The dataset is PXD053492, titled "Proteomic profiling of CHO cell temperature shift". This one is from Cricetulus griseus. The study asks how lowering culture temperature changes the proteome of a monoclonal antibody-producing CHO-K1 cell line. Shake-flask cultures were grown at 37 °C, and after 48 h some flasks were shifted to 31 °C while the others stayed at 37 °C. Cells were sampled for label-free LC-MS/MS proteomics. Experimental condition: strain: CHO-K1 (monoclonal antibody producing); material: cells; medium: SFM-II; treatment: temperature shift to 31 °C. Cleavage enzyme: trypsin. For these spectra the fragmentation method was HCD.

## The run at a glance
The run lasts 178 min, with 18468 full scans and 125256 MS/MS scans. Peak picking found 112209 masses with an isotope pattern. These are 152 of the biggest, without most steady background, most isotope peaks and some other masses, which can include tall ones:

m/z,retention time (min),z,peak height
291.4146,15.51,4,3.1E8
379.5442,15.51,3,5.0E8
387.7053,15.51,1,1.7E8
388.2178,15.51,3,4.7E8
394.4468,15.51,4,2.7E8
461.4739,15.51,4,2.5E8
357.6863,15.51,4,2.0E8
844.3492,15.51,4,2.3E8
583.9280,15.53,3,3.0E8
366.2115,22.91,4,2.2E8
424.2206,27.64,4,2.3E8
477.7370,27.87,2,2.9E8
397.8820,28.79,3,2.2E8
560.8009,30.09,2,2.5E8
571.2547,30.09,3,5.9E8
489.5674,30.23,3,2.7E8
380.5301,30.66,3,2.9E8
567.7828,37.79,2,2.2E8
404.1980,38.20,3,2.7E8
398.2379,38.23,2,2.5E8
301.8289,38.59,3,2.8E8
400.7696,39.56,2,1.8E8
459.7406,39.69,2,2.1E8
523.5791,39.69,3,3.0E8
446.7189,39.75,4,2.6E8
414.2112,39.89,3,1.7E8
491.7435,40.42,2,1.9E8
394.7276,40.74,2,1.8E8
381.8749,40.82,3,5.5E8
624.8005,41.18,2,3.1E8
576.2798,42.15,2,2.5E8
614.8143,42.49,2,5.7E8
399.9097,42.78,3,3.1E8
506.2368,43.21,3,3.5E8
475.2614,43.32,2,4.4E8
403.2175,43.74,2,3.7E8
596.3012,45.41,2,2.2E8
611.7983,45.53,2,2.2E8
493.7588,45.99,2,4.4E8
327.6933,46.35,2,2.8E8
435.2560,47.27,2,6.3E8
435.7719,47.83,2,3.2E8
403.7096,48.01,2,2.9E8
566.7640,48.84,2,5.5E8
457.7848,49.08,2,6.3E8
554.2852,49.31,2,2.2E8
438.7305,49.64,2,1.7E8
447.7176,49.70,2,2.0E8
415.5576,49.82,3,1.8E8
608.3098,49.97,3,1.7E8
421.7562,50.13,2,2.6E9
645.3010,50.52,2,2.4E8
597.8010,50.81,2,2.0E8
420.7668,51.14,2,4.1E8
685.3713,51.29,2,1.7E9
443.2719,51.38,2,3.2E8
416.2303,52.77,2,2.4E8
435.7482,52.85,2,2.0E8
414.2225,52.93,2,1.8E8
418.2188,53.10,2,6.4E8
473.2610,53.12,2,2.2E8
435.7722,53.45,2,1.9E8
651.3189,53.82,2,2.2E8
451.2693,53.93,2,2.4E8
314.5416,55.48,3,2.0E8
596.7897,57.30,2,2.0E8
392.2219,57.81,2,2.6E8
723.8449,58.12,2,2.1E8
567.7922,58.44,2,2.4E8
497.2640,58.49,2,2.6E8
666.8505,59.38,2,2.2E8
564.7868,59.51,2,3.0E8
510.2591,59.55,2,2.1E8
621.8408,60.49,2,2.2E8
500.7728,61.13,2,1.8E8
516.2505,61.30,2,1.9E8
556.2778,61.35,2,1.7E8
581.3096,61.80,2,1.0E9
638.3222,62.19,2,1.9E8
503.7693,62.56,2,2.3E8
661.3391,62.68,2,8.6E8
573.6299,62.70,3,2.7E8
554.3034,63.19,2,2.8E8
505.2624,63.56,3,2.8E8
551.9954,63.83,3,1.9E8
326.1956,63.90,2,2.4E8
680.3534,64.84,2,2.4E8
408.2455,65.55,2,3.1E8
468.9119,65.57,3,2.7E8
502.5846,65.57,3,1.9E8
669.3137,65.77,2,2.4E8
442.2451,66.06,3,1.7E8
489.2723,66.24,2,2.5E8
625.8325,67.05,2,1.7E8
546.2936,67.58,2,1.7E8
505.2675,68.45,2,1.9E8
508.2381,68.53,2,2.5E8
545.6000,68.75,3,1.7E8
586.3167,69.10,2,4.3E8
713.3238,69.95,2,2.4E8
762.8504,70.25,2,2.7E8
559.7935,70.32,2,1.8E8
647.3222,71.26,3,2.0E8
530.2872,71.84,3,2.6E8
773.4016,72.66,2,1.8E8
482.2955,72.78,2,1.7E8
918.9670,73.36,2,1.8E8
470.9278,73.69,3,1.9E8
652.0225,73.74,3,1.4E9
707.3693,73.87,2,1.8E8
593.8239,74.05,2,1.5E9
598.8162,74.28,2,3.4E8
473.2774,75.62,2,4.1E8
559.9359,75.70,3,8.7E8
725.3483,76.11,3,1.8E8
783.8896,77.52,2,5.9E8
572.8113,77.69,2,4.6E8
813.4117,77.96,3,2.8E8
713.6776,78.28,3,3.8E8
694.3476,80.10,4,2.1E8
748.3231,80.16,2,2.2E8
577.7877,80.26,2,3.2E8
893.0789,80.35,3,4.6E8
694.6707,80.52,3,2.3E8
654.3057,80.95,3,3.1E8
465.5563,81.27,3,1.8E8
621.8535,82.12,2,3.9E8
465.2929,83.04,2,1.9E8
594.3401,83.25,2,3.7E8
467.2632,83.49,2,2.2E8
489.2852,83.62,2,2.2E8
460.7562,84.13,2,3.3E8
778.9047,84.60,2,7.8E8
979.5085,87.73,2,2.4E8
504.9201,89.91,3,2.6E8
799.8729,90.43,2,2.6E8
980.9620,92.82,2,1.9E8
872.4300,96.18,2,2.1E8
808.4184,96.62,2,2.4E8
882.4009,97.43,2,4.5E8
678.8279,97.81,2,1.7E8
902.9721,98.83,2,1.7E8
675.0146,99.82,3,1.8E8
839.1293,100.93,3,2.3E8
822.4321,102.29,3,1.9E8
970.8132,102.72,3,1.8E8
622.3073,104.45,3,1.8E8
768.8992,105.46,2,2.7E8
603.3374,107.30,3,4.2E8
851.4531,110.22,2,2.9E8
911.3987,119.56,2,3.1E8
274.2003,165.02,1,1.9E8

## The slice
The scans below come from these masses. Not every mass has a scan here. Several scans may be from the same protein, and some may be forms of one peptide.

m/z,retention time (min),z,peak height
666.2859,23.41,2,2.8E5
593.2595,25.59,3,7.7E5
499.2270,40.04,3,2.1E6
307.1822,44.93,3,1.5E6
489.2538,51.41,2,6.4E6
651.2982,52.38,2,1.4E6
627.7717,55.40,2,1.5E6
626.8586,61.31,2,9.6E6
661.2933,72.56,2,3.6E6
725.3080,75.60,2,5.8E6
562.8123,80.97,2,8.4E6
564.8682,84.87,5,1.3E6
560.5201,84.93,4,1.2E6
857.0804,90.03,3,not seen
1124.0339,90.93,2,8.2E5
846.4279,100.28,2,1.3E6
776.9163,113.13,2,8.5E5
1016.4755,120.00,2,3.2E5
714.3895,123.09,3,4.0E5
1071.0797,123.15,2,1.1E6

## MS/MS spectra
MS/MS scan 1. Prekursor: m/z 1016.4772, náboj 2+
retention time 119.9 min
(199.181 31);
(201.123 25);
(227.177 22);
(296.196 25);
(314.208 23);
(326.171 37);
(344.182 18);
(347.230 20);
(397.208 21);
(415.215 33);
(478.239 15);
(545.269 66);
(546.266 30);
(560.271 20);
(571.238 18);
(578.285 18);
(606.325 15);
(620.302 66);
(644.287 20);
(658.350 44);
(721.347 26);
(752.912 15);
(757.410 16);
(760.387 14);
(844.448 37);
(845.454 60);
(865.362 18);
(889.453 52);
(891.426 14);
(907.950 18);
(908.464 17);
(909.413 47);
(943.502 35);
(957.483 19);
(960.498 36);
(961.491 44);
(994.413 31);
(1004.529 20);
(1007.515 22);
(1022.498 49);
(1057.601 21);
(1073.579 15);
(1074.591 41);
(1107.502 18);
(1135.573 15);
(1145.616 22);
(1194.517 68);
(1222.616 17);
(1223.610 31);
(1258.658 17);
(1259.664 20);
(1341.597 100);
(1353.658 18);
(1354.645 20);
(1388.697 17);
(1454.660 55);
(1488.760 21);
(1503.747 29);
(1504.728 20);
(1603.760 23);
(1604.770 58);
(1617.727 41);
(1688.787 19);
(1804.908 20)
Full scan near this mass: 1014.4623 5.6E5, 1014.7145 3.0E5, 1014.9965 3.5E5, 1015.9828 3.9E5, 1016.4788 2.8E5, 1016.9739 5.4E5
Peaks accounted for: 478.24: y(4); 865.36: y(7); 994.41: y(8); 1107.50: y(9); 1194.52: y(10); 1341.60: y(11); 1454.66: y(12); 1617.73: y(13); 1688.79: y(14); 344.18: b(3); 415.22: b(4); 578.29: b(5); 326.17: b(3)-H2O; 397.21: b(4)-H2O; 560.27: b(5)-H2O
Candidates, best first:
1) ETLAYLFSLEEEEAMEK (firm)
Source protein: Huntingtin-interacting protein 1 (I79_007259, G3HA18)
Likely co-fragmented peptide: LISLTDENALAGNEELTVK [z=2] - 227.18: b(2); 314.21: b(3); 347.23: y(3); 960.50: y(9); 1073.58: y(10)

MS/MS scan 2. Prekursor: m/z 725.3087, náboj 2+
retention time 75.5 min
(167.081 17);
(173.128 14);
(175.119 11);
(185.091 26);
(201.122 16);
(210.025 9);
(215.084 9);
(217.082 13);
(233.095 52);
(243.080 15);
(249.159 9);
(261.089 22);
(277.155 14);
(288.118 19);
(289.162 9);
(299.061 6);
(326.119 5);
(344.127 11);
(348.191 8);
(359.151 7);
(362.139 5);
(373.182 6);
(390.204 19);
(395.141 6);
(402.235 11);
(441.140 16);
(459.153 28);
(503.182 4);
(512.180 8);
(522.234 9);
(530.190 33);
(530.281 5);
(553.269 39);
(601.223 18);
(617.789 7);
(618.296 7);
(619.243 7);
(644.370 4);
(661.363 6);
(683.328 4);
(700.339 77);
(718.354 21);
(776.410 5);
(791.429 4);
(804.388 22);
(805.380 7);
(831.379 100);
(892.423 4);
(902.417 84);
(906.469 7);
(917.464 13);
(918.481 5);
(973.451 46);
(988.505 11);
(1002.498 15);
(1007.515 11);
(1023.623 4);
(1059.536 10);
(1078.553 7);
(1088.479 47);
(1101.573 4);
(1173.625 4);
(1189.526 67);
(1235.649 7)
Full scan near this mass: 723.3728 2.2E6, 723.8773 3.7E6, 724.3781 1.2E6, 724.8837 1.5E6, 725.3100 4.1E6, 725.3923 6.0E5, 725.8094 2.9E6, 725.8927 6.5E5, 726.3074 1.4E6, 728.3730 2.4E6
Peaks accounted for: 175.12: y(1); 289.16: y(2); 390.20: y(3); 553.27: y(4); 700.34: y(5); 831.38: y(6); 902.42: y(7); 973.45: y(8); 1088.48: y(9); 1189.53: y(10); 261.09: b(2); 362.14: b(3); 619.24: b(6); 373.18: y(3)-NH3; 243.08: b(2)-H2O; 344.13: b(3)-H2O; 459.15: b(4)-H2O; 530.19: b(5)-H2O; 601.22: b(6)-H2O; 233.10: a(2); 217.08: internal TD; 288.12: internal TDA
Candidates, best first:
1) EMTDAAMFYTNR (firm)
Source protein: Adenylyl cyclase-associated protein (Cap1, G3HN88)

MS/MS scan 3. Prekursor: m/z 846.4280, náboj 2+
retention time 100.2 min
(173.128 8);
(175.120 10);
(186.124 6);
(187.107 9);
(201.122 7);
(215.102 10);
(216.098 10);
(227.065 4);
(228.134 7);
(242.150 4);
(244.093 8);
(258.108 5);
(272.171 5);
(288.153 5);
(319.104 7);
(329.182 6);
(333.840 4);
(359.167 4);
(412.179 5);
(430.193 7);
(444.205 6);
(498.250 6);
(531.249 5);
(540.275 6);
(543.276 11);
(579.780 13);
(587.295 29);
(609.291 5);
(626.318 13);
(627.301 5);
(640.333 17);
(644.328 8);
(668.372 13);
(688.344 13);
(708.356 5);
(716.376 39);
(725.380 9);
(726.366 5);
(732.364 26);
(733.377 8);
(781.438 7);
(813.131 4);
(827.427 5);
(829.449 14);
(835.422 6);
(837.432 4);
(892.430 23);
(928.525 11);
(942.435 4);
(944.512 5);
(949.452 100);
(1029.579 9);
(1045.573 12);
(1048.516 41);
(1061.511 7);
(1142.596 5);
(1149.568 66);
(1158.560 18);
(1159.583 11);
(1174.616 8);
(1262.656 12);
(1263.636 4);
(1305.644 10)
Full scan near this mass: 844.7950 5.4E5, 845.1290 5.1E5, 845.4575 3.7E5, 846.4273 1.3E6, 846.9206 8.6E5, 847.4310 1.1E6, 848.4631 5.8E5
Peaks accounted for: 175.12: y(1); 272.17: y(2); 587.30: y(5); 688.34: y(6); 892.43: y(8); 949.45: y(9); 1048.52: y(10); 1149.57: y(11); 1262.66: y(12); 215.10: b(2); 430.19: b(4); 543.28: b(5); 644.33: b(6); 412.18: b(4)-H2O; 626.32: b(6)-H2O; 627.30: b(6)-NH3; 725.38: b(7)-H2O; 726.37: b(7)-NH3; 187.11: a(2); 288.15: a(3); 173.13: internal VT-CO; 201.12: internal VT; 216.10: internal TN; 228.13: internal NL; 329.18: internal TNL
Candidates, best first:
1) DVTNLTVGGFTPMSPR (good)
Source protein: Transcription elongation factor SPT5 (Supt5h, A0A9J7GLD6)
Likely co-fragmented peptide: GAEEM[+15.9949]ETVIPVDVMR [z=2] - 258.11: b(3); 716.38: y(6); 928.53: y(8); 1029.58: y(9); 1305.64: y(11)

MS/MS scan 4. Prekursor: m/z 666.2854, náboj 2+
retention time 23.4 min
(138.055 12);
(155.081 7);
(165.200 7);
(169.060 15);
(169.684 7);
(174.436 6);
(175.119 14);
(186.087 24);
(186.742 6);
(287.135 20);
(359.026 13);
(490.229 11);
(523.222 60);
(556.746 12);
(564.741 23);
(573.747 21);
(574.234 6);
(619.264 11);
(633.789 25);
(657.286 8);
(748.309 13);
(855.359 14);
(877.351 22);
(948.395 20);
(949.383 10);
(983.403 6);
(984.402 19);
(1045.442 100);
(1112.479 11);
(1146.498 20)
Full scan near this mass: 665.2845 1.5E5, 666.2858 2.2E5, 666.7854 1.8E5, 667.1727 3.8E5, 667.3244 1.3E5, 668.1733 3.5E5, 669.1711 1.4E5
Peaks accounted for: 175.12: y(1); 490.23: y(4); 619.26: y(5); 748.31: y(6); 877.35: y(7); 948.40: y(8); 1045.44: y(9); 523.22: y(9)^2; 1146.50: y(10); 573.75: y(10)^2; 186.09: b(2); 287.14: b(3); 564.74: y(10)-H2O^2; 169.06: b(2)-NH3; 657.29: precursor-H2O^2
Candidates, best first:
1) GQTPAEEEEGER (firm)
Source protein: Zinc finger CCCH domain-containing protein 4 (Zc3h4, A0A9J7K1P5)

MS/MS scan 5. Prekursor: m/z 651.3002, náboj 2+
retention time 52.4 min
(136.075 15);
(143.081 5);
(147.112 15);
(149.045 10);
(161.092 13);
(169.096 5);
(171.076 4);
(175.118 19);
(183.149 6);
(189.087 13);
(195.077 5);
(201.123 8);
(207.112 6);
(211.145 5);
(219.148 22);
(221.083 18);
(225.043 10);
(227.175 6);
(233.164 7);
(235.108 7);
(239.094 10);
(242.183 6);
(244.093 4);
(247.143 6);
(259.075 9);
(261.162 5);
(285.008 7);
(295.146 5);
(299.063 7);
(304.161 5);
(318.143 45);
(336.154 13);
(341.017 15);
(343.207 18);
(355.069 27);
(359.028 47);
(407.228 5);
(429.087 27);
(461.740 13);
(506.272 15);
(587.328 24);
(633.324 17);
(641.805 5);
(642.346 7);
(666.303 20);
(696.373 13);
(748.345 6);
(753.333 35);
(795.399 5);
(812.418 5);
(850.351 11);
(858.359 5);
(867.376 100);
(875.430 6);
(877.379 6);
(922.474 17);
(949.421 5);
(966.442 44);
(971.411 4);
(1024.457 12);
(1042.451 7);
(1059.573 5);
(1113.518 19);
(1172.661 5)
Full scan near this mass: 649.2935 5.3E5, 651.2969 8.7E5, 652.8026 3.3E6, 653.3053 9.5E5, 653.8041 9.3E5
Peaks accounted for: 175.12: y(1); 343.21: y(3); 506.27: y(4); 666.30: y(5); 753.33: y(6); 867.38: y(7); 966.44: y(8); 1113.52: y(9); 189.09: b(2); 336.15: b(3); 850.35: y(7)-NH3; 949.42: y(8)-NH3; 171.08: b(2)-H2O; 318.14: b(3)-H2O; 161.09: a(2); 169.10: internal PA; 207.11: internal SF-CO; 219.15: internal FV-CO; 235.11: internal SF; 247.14: internal FV; 136.08: Imm-Y
Candidates, best first:
1) TSFVNSC[+57.0215]YPAR (firm)
Source protein: U5 small nuclear ribonucleoprotein 40 kDa protein (Snrnp40, A0A8C2LIM2)

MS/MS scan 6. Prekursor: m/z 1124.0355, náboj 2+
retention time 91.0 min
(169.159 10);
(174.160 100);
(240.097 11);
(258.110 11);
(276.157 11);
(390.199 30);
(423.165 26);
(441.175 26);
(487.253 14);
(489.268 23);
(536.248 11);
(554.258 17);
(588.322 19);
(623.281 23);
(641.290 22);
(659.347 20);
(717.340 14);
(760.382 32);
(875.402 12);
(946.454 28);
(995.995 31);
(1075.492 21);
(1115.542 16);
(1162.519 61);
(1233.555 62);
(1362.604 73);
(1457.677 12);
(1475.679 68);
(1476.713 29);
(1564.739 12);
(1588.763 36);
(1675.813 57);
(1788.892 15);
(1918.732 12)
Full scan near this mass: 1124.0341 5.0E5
Peaks accounted for: 276.16: y(2); 390.20: y(3); 489.27: y(4); 760.38: y(7); 875.40: y(8); 946.45: y(9); 1075.49: y(10); 1162.52: y(11); 1233.56: y(12); 1362.60: y(13); 1475.68: y(14); 1588.76: y(15); 1675.81: y(16); 1788.89: y(17); 258.11: b(2); 1457.68: y(14)-H2O; 240.10: b(2)-H2O; 441.18: b(4)-H2O; 554.26: b(5)-H2O; 641.29: b(6)-H2O; 1115.54: precursor-NH3^2
Candidates, best first:
1) EQNSLSLLEASEADGDVVNEK (firm)
Source protein: Arginine/serine-rich protein PNISR isoform X1 (Pnisr, A0A8C2M3U8)

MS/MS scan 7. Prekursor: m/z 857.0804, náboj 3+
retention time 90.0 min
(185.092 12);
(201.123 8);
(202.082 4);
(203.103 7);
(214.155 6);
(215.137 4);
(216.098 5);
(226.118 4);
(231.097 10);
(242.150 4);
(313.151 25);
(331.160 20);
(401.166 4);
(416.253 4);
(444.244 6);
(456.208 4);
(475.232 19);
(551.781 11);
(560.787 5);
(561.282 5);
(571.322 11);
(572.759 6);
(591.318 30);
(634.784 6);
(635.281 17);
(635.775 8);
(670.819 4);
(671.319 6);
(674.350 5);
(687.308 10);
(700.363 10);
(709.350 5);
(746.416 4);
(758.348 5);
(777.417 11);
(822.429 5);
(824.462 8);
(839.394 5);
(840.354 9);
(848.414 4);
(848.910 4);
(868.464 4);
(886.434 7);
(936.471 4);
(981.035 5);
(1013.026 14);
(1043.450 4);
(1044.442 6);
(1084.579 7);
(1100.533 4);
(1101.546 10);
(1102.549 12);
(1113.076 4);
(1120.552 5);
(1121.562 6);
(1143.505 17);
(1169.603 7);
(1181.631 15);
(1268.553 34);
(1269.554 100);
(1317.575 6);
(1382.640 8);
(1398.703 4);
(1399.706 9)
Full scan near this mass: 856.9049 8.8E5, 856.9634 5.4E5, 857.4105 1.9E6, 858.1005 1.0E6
Peaks accounted for: 475.23: y(4); 687.31: y(6); 758.35: y(7); 1143.51: y(11); 1317.58: y(13); 185.09: b(2); 709.35: b(7); 822.43: b(8); 936.47: b(9); 201.12: y(2)-NH3; 1120.55: b(11)-H2O; 1121.56: b(11)-H2O iso1
Candidates, best first:
1) SPGPEQILNTTLSSPSSNAPDPC[+57.0215]AK isolated at M+1 (good)
Source protein: Huntingtin-interacting protein 1 (I79_007259, G3HA18)

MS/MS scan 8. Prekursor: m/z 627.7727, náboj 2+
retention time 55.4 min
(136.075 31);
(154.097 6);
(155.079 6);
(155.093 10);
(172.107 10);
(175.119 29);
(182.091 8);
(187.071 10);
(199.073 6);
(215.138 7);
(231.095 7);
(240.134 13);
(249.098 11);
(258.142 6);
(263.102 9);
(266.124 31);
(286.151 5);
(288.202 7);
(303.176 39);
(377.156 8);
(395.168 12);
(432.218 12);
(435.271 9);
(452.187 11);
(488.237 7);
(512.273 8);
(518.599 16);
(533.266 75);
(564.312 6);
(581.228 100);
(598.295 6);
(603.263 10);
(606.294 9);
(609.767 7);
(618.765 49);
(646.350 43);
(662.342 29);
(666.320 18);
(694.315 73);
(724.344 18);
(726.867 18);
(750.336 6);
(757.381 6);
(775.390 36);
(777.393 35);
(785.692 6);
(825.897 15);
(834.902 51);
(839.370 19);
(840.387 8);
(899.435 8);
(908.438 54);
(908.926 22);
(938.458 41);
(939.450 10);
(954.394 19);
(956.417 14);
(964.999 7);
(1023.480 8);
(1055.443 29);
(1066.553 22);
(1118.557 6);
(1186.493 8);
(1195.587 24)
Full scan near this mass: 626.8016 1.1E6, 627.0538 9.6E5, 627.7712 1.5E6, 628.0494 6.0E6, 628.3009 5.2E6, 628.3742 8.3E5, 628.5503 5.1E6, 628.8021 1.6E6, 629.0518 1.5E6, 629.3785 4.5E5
Peaks accounted for: 175.12: y(1); 288.20: y(2); 435.27: y(3); 564.31: y(4); 724.34: y(5); 839.37: y(6); 954.39: y(7); 1055.44: y(8); 182.09: b(2)-H2O; 172.11: a(2); 618.77: precursor-H2O^2
Candidates, best first:
1) QATDDC[+57.0215]EFLR (firm)
Source protein: Huntingtin-interacting protein 1 (I79_007259, G3HA18)
Likely co-fragmented peptide: HQEGEIFDTEKEKYEITEQR [z=4] - 266.12: b(2); 303.18: y(2); 395.17: b(3); 432.22: y(3); 452.19: b(4); 533.27: y(4); 581.23: b(5); 646.35: y(5); 694.32: b(6); 775.39: y(6); 938.46: y(7); 1066.55: y(8); 1186.49: b(10); 1195.59: y(9)

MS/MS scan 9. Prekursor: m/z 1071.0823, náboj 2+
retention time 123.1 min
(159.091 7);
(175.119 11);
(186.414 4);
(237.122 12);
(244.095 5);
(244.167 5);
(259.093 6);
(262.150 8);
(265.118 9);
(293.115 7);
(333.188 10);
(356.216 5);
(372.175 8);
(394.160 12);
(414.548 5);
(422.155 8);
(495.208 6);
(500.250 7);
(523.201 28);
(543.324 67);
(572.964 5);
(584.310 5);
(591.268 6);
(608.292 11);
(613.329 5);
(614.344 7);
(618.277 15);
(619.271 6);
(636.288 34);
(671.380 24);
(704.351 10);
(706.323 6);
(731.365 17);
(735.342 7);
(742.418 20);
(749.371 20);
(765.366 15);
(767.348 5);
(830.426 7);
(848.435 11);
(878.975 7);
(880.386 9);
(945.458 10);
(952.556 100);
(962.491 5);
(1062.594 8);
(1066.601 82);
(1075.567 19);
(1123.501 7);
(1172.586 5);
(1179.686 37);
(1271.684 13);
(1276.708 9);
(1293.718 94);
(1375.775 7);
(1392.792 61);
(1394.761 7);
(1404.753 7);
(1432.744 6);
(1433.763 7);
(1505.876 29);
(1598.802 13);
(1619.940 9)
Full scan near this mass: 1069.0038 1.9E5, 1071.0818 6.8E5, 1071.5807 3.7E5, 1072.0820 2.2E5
Peaks accounted for: 175.12: y(1); 262.15: y(2); 333.19: y(3); 543.32: y(5); 671.38: y(6); 742.42: y(7); 952.56: y(9); 1066.60: y(10); 1179.69: y(11); 1293.72: y(12); 1392.79: y(13); 1505.88: y(14); 265.12: b(2); 394.16: b(3); 523.20: b(4); 636.29: b(5); 749.37: b(6); 848.44: b(7); 962.49: b(8); 1075.57: b(9); 1276.71: y(12)-NH3; 1375.78: y(13)-NH3; 618.28: b(5)-H2O; 731.37: b(6)-H2O; 830.43: b(7)-H2O; 945.46: b(8)-NH3; 1172.59: b(10)-NH3; 237.12: a(2); 495.21: a(4); 608.29: a(5); 259.09: internal EE; 293.12: internal YE; 356.22: internal ELL; 372.18: internal EEL; 422.16: internal YEE
Candidates, best first:
1) TYEELLVNLNPIAQPLASR (firm)
Source protein: H/ACA ribonucleoprotein complex subunit 2 (Nhp2, G3H2E1)

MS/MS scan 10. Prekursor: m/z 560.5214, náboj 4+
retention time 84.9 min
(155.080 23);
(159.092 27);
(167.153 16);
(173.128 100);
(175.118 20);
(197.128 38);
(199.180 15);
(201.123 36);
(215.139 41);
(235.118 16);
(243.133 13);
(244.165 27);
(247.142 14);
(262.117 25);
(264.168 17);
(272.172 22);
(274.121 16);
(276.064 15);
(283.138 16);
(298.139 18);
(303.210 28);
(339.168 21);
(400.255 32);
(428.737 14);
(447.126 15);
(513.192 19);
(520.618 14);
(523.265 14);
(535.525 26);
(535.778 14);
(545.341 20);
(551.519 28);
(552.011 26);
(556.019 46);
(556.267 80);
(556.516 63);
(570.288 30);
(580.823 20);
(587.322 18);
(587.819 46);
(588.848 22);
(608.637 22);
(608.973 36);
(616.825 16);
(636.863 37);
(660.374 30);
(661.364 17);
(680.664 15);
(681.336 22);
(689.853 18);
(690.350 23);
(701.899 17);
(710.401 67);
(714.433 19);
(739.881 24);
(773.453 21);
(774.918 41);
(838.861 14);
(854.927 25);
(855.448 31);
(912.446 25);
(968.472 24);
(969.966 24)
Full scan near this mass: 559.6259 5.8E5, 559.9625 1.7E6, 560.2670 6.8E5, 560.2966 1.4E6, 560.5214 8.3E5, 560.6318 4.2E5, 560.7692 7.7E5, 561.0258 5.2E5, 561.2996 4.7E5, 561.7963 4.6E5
Peaks accounted for: 175.12: y(1); 303.21: y(2); 545.34: y(4); 660.37: y(5); 773.45: y(6); 636.86: y(10)^2; 710.40: y(11)^2; 774.92: y(12)^2; 854.93: y(13)^2; 570.29: y(13)^3; 912.45: y(14)^2; 608.64: y(14)^3; 969.97: y(15)^2; 680.66: y(16)^3; 264.17: y(4)-H2O^2; 701.90: y(11)-NH3^2; 283.14: b(3)-H2O; 513.19: b(5)-H2O; 838.86: b(14)-H2O^2; 556.02: precursor-H2O^4; 556.27: precursor-NH3^4; 556.52: precursor-NH3^4 iso1; 608.97: y(14)^3 iso1
Candidates, best first:
1) QATDDC[+57.0215]EFLRTELDELKR (firm)
Source protein: Huntingtin-interacting protein 1 (I79_007259, G3HA18)

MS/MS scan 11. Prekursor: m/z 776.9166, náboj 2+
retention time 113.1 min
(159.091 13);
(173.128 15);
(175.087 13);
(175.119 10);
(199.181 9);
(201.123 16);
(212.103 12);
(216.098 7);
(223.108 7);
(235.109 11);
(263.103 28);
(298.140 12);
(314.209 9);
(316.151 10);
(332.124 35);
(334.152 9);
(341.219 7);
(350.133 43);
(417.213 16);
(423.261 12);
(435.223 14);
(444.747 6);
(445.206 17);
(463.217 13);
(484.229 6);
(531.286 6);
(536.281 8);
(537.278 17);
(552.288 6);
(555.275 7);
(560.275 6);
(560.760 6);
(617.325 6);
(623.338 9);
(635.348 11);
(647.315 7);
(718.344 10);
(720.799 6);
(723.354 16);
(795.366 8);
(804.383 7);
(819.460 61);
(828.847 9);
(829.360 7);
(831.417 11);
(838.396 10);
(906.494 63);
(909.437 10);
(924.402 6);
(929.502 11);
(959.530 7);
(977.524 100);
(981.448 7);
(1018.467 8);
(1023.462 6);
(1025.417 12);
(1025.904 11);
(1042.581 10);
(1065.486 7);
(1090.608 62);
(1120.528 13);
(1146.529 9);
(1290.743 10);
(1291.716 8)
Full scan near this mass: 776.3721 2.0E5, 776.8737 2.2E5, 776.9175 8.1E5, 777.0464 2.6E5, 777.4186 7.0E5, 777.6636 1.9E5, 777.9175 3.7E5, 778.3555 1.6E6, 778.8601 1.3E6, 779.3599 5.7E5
Peaks accounted for: 423.26: y(3); 623.34: y(5); 819.46: y(7); 906.49: y(8); 977.52: y(9); 1090.61: y(10); 1290.74: y(12); 263.10: b(2); 350.13: b(3); 463.22: b(4); 831.42: b(8); 444.75: y(8)-H2O^2; 959.53: y(9)-H2O; 332.12: b(3)-H2O; 445.21: b(4)-H2O; 235.11: a(2); 435.22: a(4); 173.13: internal SL-CO; 201.12: internal SL; 298.14: internal DSL-H2O; 314.21: internal SLL; 316.15: internal DSL
Candidates, best first:
1) FDSLLASPVAEYLK (firm)
Source protein: Adenylyl cyclase-associated protein (Cap1, G3HN88)

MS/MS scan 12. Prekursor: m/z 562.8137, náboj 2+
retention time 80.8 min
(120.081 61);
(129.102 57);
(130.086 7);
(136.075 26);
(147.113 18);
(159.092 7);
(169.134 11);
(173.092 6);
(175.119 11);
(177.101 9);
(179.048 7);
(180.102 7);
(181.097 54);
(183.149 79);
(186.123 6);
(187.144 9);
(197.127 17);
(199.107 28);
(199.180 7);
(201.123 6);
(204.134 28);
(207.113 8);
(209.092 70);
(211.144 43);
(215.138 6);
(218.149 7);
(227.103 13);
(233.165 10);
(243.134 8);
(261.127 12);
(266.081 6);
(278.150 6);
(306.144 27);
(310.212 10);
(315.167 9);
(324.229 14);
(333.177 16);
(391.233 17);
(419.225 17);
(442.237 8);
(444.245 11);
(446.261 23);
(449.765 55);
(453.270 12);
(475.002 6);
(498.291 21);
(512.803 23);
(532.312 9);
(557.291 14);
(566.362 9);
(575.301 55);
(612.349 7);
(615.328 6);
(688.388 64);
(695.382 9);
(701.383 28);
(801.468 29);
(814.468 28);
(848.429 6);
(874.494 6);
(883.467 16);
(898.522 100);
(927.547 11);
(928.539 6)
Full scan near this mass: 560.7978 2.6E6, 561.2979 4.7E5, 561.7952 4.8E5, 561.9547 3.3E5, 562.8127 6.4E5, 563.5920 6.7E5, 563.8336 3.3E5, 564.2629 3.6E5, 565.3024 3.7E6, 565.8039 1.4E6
Peaks accounted for: 147.11: y(1); 204.13: y(2); 333.18: y(3); 446.26: y(4); 575.30: y(5); 688.39: y(6); 801.47: y(7); 898.52: y(8); 449.77: y(8)^2; 498.29: y(9)^2; 227.10: b(2); 129.10: y(1)-H2O; 130.09: y(1)-NH3; 186.12: y(2)-H2O; 315.17: y(3)-H2O; 557.29: y(5)-H2O; 209.09: b(2)-H2O; 306.14: b(3)-H2O; 419.23: b(4)-H2O; 532.31: b(5)-H2O; 199.11: a(2); 183.15: internal PL-CO; 211.14: internal PL; 215.14: internal LE-CO; 243.13: internal LE; 324.23: internal PLL; 453.27: internal PLLE
Candidates, best first:
1) EPPLLELEGK (firm)
Source protein: Adenylyl cyclase-associated protein (Cap1, G3HN88)

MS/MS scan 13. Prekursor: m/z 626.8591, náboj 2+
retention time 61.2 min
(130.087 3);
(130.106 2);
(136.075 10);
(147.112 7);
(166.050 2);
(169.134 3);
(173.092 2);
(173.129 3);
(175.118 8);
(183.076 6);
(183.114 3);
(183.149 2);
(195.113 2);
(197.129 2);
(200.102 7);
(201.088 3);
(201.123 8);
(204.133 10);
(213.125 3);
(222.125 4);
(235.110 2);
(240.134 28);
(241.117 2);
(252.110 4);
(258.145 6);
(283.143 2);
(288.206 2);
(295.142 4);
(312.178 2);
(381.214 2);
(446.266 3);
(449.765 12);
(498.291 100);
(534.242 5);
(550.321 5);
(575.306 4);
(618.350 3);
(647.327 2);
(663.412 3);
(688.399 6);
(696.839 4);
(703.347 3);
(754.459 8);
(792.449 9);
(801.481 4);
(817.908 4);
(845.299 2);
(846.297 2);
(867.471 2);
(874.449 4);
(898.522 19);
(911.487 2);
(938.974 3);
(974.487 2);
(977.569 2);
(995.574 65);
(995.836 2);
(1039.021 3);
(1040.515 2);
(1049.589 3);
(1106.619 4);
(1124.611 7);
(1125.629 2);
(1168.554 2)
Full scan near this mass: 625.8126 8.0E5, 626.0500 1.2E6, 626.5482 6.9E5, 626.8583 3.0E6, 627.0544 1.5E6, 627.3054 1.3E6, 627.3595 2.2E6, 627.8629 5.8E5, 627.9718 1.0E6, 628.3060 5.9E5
Against scan 12, this peptide measures about 128.09 Da heavier. Shared peaks include that scan's y(2), y(4), y(5), y(6), y(7), y(8), y(8)^2 and y(9)^2.
Peaks accounted for: 147.11: y(1); 204.13: y(2); 446.27: y(4); 575.31: y(5); 688.40: y(6); 801.48: y(7); 898.52: y(8); 449.77: y(8)^2; 995.57: y(9); 498.29: y(9)^2; 1124.61: y(10); 258.15: b(2); 1049.59: b(9); 1106.62: b(10); 130.09: y(1)-NH3; 977.57: y(9)-H2O; 240.13: b(2)-H2O; 241.12: b(2)-NH3; 618.35: precursor-NH3^2; 195.11: internal PP; 550.32: internal PPLLE
Candidates, best first:
1) KEPPLLELEGK (firm)
Source protein: Adenylyl cyclase-associated protein (Cap1, G3HN88)

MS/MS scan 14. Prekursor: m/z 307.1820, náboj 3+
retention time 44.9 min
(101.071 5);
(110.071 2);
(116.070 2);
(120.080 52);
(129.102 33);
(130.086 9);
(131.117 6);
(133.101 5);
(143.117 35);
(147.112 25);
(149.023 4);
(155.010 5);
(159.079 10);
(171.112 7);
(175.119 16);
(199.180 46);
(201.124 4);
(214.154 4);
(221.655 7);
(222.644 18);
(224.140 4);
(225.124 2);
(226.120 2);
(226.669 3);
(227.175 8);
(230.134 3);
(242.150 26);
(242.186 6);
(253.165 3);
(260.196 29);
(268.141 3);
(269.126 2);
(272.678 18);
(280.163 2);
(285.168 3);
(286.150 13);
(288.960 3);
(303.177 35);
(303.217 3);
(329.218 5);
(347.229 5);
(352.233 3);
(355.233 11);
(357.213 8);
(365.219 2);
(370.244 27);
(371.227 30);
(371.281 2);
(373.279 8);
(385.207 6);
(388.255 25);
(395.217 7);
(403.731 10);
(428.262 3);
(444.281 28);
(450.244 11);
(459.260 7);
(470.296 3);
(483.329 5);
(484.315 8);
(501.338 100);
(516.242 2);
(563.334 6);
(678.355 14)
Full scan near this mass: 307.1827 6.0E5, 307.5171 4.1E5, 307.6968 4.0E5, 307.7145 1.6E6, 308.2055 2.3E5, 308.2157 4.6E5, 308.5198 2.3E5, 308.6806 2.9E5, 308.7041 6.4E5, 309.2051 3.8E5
Peaks accounted for: 175.12: y(1); 303.18: y(2); 450.24: y(3); 563.33: y(4); 678.36: y(5); 403.73: y(6)^2; 242.19: b(2); 357.21: b(3); 470.30: b(4); 285.17: y(2)-H2O; 286.15: y(2)-NH3; 395.22: y(6)-NH3^2; 329.22: a(3); 101.07: Imm-Q; 120.08: Imm-F
Candidates, best first:
1) LKDLFQR (firm)
Source protein: Huntingtin-interacting protein 1 (I79_007259, G3HA18)

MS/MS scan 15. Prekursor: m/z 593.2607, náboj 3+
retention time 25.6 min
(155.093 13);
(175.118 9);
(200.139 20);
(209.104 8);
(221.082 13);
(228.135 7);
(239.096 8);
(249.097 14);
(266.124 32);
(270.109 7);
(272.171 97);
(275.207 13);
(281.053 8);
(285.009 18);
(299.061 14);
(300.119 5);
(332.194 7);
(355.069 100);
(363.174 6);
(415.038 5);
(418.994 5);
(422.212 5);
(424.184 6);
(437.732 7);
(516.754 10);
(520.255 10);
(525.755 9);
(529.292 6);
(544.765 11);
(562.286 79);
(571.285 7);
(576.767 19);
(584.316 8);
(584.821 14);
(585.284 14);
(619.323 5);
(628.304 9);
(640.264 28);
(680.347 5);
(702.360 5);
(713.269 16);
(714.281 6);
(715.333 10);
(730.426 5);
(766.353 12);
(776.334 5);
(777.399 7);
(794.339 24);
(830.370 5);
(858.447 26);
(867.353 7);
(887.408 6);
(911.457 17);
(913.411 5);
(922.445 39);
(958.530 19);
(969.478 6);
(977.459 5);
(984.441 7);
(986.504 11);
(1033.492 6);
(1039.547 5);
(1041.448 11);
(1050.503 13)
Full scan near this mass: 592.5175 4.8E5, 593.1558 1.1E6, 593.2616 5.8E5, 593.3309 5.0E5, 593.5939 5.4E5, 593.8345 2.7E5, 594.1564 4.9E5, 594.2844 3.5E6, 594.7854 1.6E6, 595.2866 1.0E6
Peaks accounted for: 175.12: y(1); 272.17: y(2); 571.29: y(5); 628.30: y(6); 715.33: y(7); 830.37: y(8); 984.44: y(10); 1041.45: y(11); 209.10: b(2); 640.26: b(7); 794.34: b(9); 776.33: b(9)-H2O; 270.11: internal PGD; 300.12: internal PSD; 424.18: internal PGPGD
Candidates, best first:
1) HAETSGGPGPGDSGPSDPR (firm)
Source protein: Zinc finger CCCH domain-containing protein 4 (Zc3h4, A0A9J7K1P5)

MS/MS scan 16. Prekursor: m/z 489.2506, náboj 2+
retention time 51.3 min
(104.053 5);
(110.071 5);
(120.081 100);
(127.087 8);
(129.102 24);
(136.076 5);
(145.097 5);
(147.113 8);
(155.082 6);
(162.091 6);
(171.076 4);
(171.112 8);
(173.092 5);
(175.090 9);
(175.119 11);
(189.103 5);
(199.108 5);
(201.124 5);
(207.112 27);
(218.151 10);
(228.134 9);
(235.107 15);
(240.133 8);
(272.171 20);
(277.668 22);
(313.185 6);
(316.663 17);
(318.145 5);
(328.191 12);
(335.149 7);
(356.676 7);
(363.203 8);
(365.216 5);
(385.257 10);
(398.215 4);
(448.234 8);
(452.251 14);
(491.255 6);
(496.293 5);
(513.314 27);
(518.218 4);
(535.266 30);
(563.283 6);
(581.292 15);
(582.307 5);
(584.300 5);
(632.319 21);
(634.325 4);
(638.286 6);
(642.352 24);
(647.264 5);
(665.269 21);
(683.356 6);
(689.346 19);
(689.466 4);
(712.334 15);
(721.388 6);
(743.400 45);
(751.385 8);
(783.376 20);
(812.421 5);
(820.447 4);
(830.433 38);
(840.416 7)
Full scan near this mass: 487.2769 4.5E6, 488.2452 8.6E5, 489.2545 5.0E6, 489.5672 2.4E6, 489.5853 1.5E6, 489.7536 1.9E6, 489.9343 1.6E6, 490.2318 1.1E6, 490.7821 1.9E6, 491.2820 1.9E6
Peaks accounted for: 175.12: y(1); 272.17: y(2); 385.26: y(3); 513.31: y(4); 642.35: y(5); 743.40: y(6); 830.43: y(7); 235.11: b(2); 496.29: y(4)-NH3; 363.20: y(6)-H2O^2; 812.42: y(7)-H2O; 318.15: b(3)-H2O; 207.11: a(2); 120.08: Imm-F
Candidates, best first:
1) FSTEQLPR (good)
Source protein: Transcription factor A, mitochondrial (Tfam, A0A8C2MNZ5)
Likely co-fragmented peptide: TPGKEAVAMESFAK [z=3] - 147.11: y(1); 199.11: b(2); 218.15: y(2); 365.22: y(3); 452.25: y(4); 581.29: y(5); 584.30: b(6); 712.33: y(6)

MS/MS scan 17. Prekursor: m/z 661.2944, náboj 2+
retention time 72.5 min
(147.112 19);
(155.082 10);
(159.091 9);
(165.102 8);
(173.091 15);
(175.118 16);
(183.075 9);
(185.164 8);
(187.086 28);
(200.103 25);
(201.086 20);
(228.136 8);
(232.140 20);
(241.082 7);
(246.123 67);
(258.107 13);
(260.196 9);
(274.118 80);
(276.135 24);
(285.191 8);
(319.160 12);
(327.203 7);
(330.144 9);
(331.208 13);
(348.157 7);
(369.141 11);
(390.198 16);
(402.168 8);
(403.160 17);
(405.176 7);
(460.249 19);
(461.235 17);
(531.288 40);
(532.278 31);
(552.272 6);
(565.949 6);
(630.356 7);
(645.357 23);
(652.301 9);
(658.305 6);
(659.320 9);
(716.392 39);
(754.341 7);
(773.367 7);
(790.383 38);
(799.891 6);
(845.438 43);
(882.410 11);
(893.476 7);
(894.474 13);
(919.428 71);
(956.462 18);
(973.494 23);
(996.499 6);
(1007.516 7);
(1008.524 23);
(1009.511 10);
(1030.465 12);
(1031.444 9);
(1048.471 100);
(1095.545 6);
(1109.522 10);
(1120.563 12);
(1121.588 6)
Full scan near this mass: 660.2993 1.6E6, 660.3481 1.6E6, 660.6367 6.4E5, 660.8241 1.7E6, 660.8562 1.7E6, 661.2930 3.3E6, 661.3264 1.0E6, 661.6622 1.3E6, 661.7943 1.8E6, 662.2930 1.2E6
Peaks accounted for: 175.12: y(1); 232.14: y(2); 331.21: y(3); 460.25: y(4); 531.29: y(5); 790.38: y(7); 919.43: y(8); 1048.47: y(9); 274.12: b(2); 403.16: b(3); 1030.47: y(9)-H2O; 1031.44: y(9)-NH3; 246.12: a(2); 258.11: internal EQ; 159.09: Imm-W
Candidates, best first:
1) SWEEQMAEVGR (firm)
Source protein: Transcription factor A, mitochondrial (Tfam, A0A8C2MNZ5)
Likely co-fragmented peptide: EAFQEALAAAGDK [z=2] - 147.11: y(1); 201.09: b(2); 319.16: y(3); 348.16: b(3); 390.20: y(4); 461.24: y(5); 645.36: y(7); 716.39: y(8); 845.44: y(9); 973.49: y(10); 1120.56: y(11)

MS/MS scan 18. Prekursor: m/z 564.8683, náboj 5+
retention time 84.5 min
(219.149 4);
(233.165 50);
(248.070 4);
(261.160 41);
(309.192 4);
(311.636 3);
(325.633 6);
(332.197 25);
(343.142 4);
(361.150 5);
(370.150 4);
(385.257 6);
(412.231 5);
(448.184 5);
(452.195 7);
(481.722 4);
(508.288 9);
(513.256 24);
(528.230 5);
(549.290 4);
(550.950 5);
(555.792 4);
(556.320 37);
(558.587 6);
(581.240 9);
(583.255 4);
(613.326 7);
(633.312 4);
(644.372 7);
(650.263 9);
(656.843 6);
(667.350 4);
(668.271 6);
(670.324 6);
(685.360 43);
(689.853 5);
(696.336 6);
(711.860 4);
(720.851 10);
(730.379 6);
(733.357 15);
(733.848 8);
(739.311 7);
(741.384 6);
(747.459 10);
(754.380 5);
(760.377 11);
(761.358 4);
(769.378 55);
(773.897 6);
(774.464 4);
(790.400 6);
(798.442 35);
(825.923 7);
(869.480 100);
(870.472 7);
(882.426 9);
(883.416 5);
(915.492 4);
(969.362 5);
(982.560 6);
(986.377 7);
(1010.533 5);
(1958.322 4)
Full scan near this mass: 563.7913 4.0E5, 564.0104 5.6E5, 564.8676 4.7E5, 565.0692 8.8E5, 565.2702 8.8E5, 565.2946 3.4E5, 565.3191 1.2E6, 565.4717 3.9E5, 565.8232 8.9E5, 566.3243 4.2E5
Peaks accounted for: 412.23: y(3); 549.29: y(4); 1010.53: y(7); 670.32: y(10)^2; 720.85: y(11)^2; 769.38: y(12)^2; 513.26: y(12)^3; 825.92: y(13)^2; 550.95: y(13)^3; 633.31: y(15)^3; 760.38: y(12)-H2O^2
Candidates, best first:
1) ALPPPC[+57.0215]ESAC[+57.0215]SLPTDVDKWFHHQK (good)
Source protein: inorganic diphosphatase (Ppa1, A0A9J7EWB5)

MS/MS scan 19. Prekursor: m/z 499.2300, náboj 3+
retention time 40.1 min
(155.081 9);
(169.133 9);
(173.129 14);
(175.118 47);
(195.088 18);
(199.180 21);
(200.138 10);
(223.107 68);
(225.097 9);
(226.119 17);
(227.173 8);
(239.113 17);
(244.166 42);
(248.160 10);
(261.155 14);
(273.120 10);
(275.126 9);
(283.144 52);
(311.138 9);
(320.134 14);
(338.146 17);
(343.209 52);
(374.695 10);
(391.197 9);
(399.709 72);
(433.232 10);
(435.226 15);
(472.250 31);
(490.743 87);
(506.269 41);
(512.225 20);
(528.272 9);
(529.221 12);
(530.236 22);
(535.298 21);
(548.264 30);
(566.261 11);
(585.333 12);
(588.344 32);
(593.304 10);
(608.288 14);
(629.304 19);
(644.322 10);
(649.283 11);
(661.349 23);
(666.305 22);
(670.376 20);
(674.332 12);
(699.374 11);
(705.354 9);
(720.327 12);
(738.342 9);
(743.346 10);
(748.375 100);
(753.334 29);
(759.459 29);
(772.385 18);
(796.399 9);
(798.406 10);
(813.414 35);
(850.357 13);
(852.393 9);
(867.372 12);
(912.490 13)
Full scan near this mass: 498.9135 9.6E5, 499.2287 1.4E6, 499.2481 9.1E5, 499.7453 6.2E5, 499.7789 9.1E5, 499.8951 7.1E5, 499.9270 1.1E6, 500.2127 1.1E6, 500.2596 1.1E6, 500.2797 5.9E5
Against scan 5, the neutral mass is about 194.08 Da heavier. Shared peaks include scan 5's y(1), y(3), y(4), y(5), y(6) and y(7). Shifted by that mass: scan 5's b(3) to 530.24 (b(5) here).
Peaks accounted for: 175.12: y(1); 343.21: y(3); 506.27: y(4); 666.31: y(5); 753.33: y(6); 867.37: y(7); 195.09: b(2); 530.24: b(5); 629.30: b(6); 743.35: b(7); 850.36: y(7)-NH3; 512.23: b(5)-H2O; 435.23: internal TSFV
Candidates, best first:
1) GHTSFVNSC[+57.0215]YPAR (firm)
Source protein: U5 small nuclear ribonucleoprotein 40 kDa protein (Snrnp40, A0A8C2LIM2)
Likely co-fragmented peptide: FYGSQVNNISHTK [z=3] - 248.16: y(2); 311.14: b(2); 472.25: y(4); 585.33: y(5); 699.37: y(6); 912.49: y(8)

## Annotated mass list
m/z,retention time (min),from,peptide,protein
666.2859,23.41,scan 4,GQTPAEEEEGER,Zc3h4
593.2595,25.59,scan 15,HAETSGGPGPGDSGPSDPR,Zc3h4
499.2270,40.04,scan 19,GHTSFVNSC[+57.0215]YPAR,Snrnp40
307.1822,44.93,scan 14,LKDLFQR,Huntingtin-interacting protein 1 (G3HA18)
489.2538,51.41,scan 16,FSTEQLPR,Tfam
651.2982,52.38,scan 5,TSFVNSC[+57.0215]YPAR,Snrnp40
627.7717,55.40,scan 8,QATDDC[+57.0215]EFLR,Huntingtin-interacting protein 1 (G3HA18)
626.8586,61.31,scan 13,KEPPLLELEGK,Cap1
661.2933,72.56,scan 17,SWEEQMAEVGR,Tfam
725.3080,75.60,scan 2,EMTDAAMFYTNR,Cap1
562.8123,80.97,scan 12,EPPLLELEGK,Cap1
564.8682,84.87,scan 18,ALPPPC[+57.0215]ESAC[+57.0215]SLPTDVDKWFHHQK,Ppa1
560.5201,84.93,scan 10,QATDDC[+57.0215]EFLRTELDELKR,Huntingtin-interacting protein 1 (G3HA18)
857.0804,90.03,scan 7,SPGPEQILNTTLSSPSSNAPDPC[+57.0215]AK isolated at M+1,Huntingtin-interacting protein 1 (G3HA18)
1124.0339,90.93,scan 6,EQNSLSLLEASEADGDVVNEK,Pnisr
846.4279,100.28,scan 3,DVTNLTVGGFTPMSPR,Supt5h
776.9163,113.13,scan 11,FDSLLASPVAEYLK,Cap1
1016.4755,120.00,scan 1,ETLAYLFSLEEEEAMEK,Huntingtin-interacting protein 1 (G3HA18)
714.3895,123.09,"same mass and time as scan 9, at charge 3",TYEELLVNLNPIAQPLASR,Nhp2
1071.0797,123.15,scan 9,TYEELLVNLNPIAQPLASR,Nhp2

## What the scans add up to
- Scans 1, 7, 8, 10 and 14: 5 peptides of Huntingtin-interacting protein 1 (I79_007259, G3HA18). These scans cover residues 313-319, 469-486, 782-798 and 1109-1133 of its 2050 residues.
- Scans 2, 11, 12 and 13: 4 peptides of Adenylyl cyclase-associated protein (Cap1, G3HN88). These scans cover residues 46-59, 155-166 and 316-326 of its 474 residues.
- Scans 4 and 15: 2 peptides of Zinc finger CCCH domain-containing protein 4 (Zc3h4, A0A9J7K1P5). These scans cover residues 898-916 and 942-953 of its 1321 residues.
- Scans 5 and 19: 2 peptides of U5 small nuclear ribonucleoprotein 40 kDa protein (Snrnp40, A0A8C2LIM2). These scans cover residues 150-162 of its 358 residues.
- Scans 16 and 17: 2 peptides of Transcription factor A, mitochondrial (Tfam, A0A8C2MNZ5). These scans cover residues 60-67 and 217-227 of its 243 residues.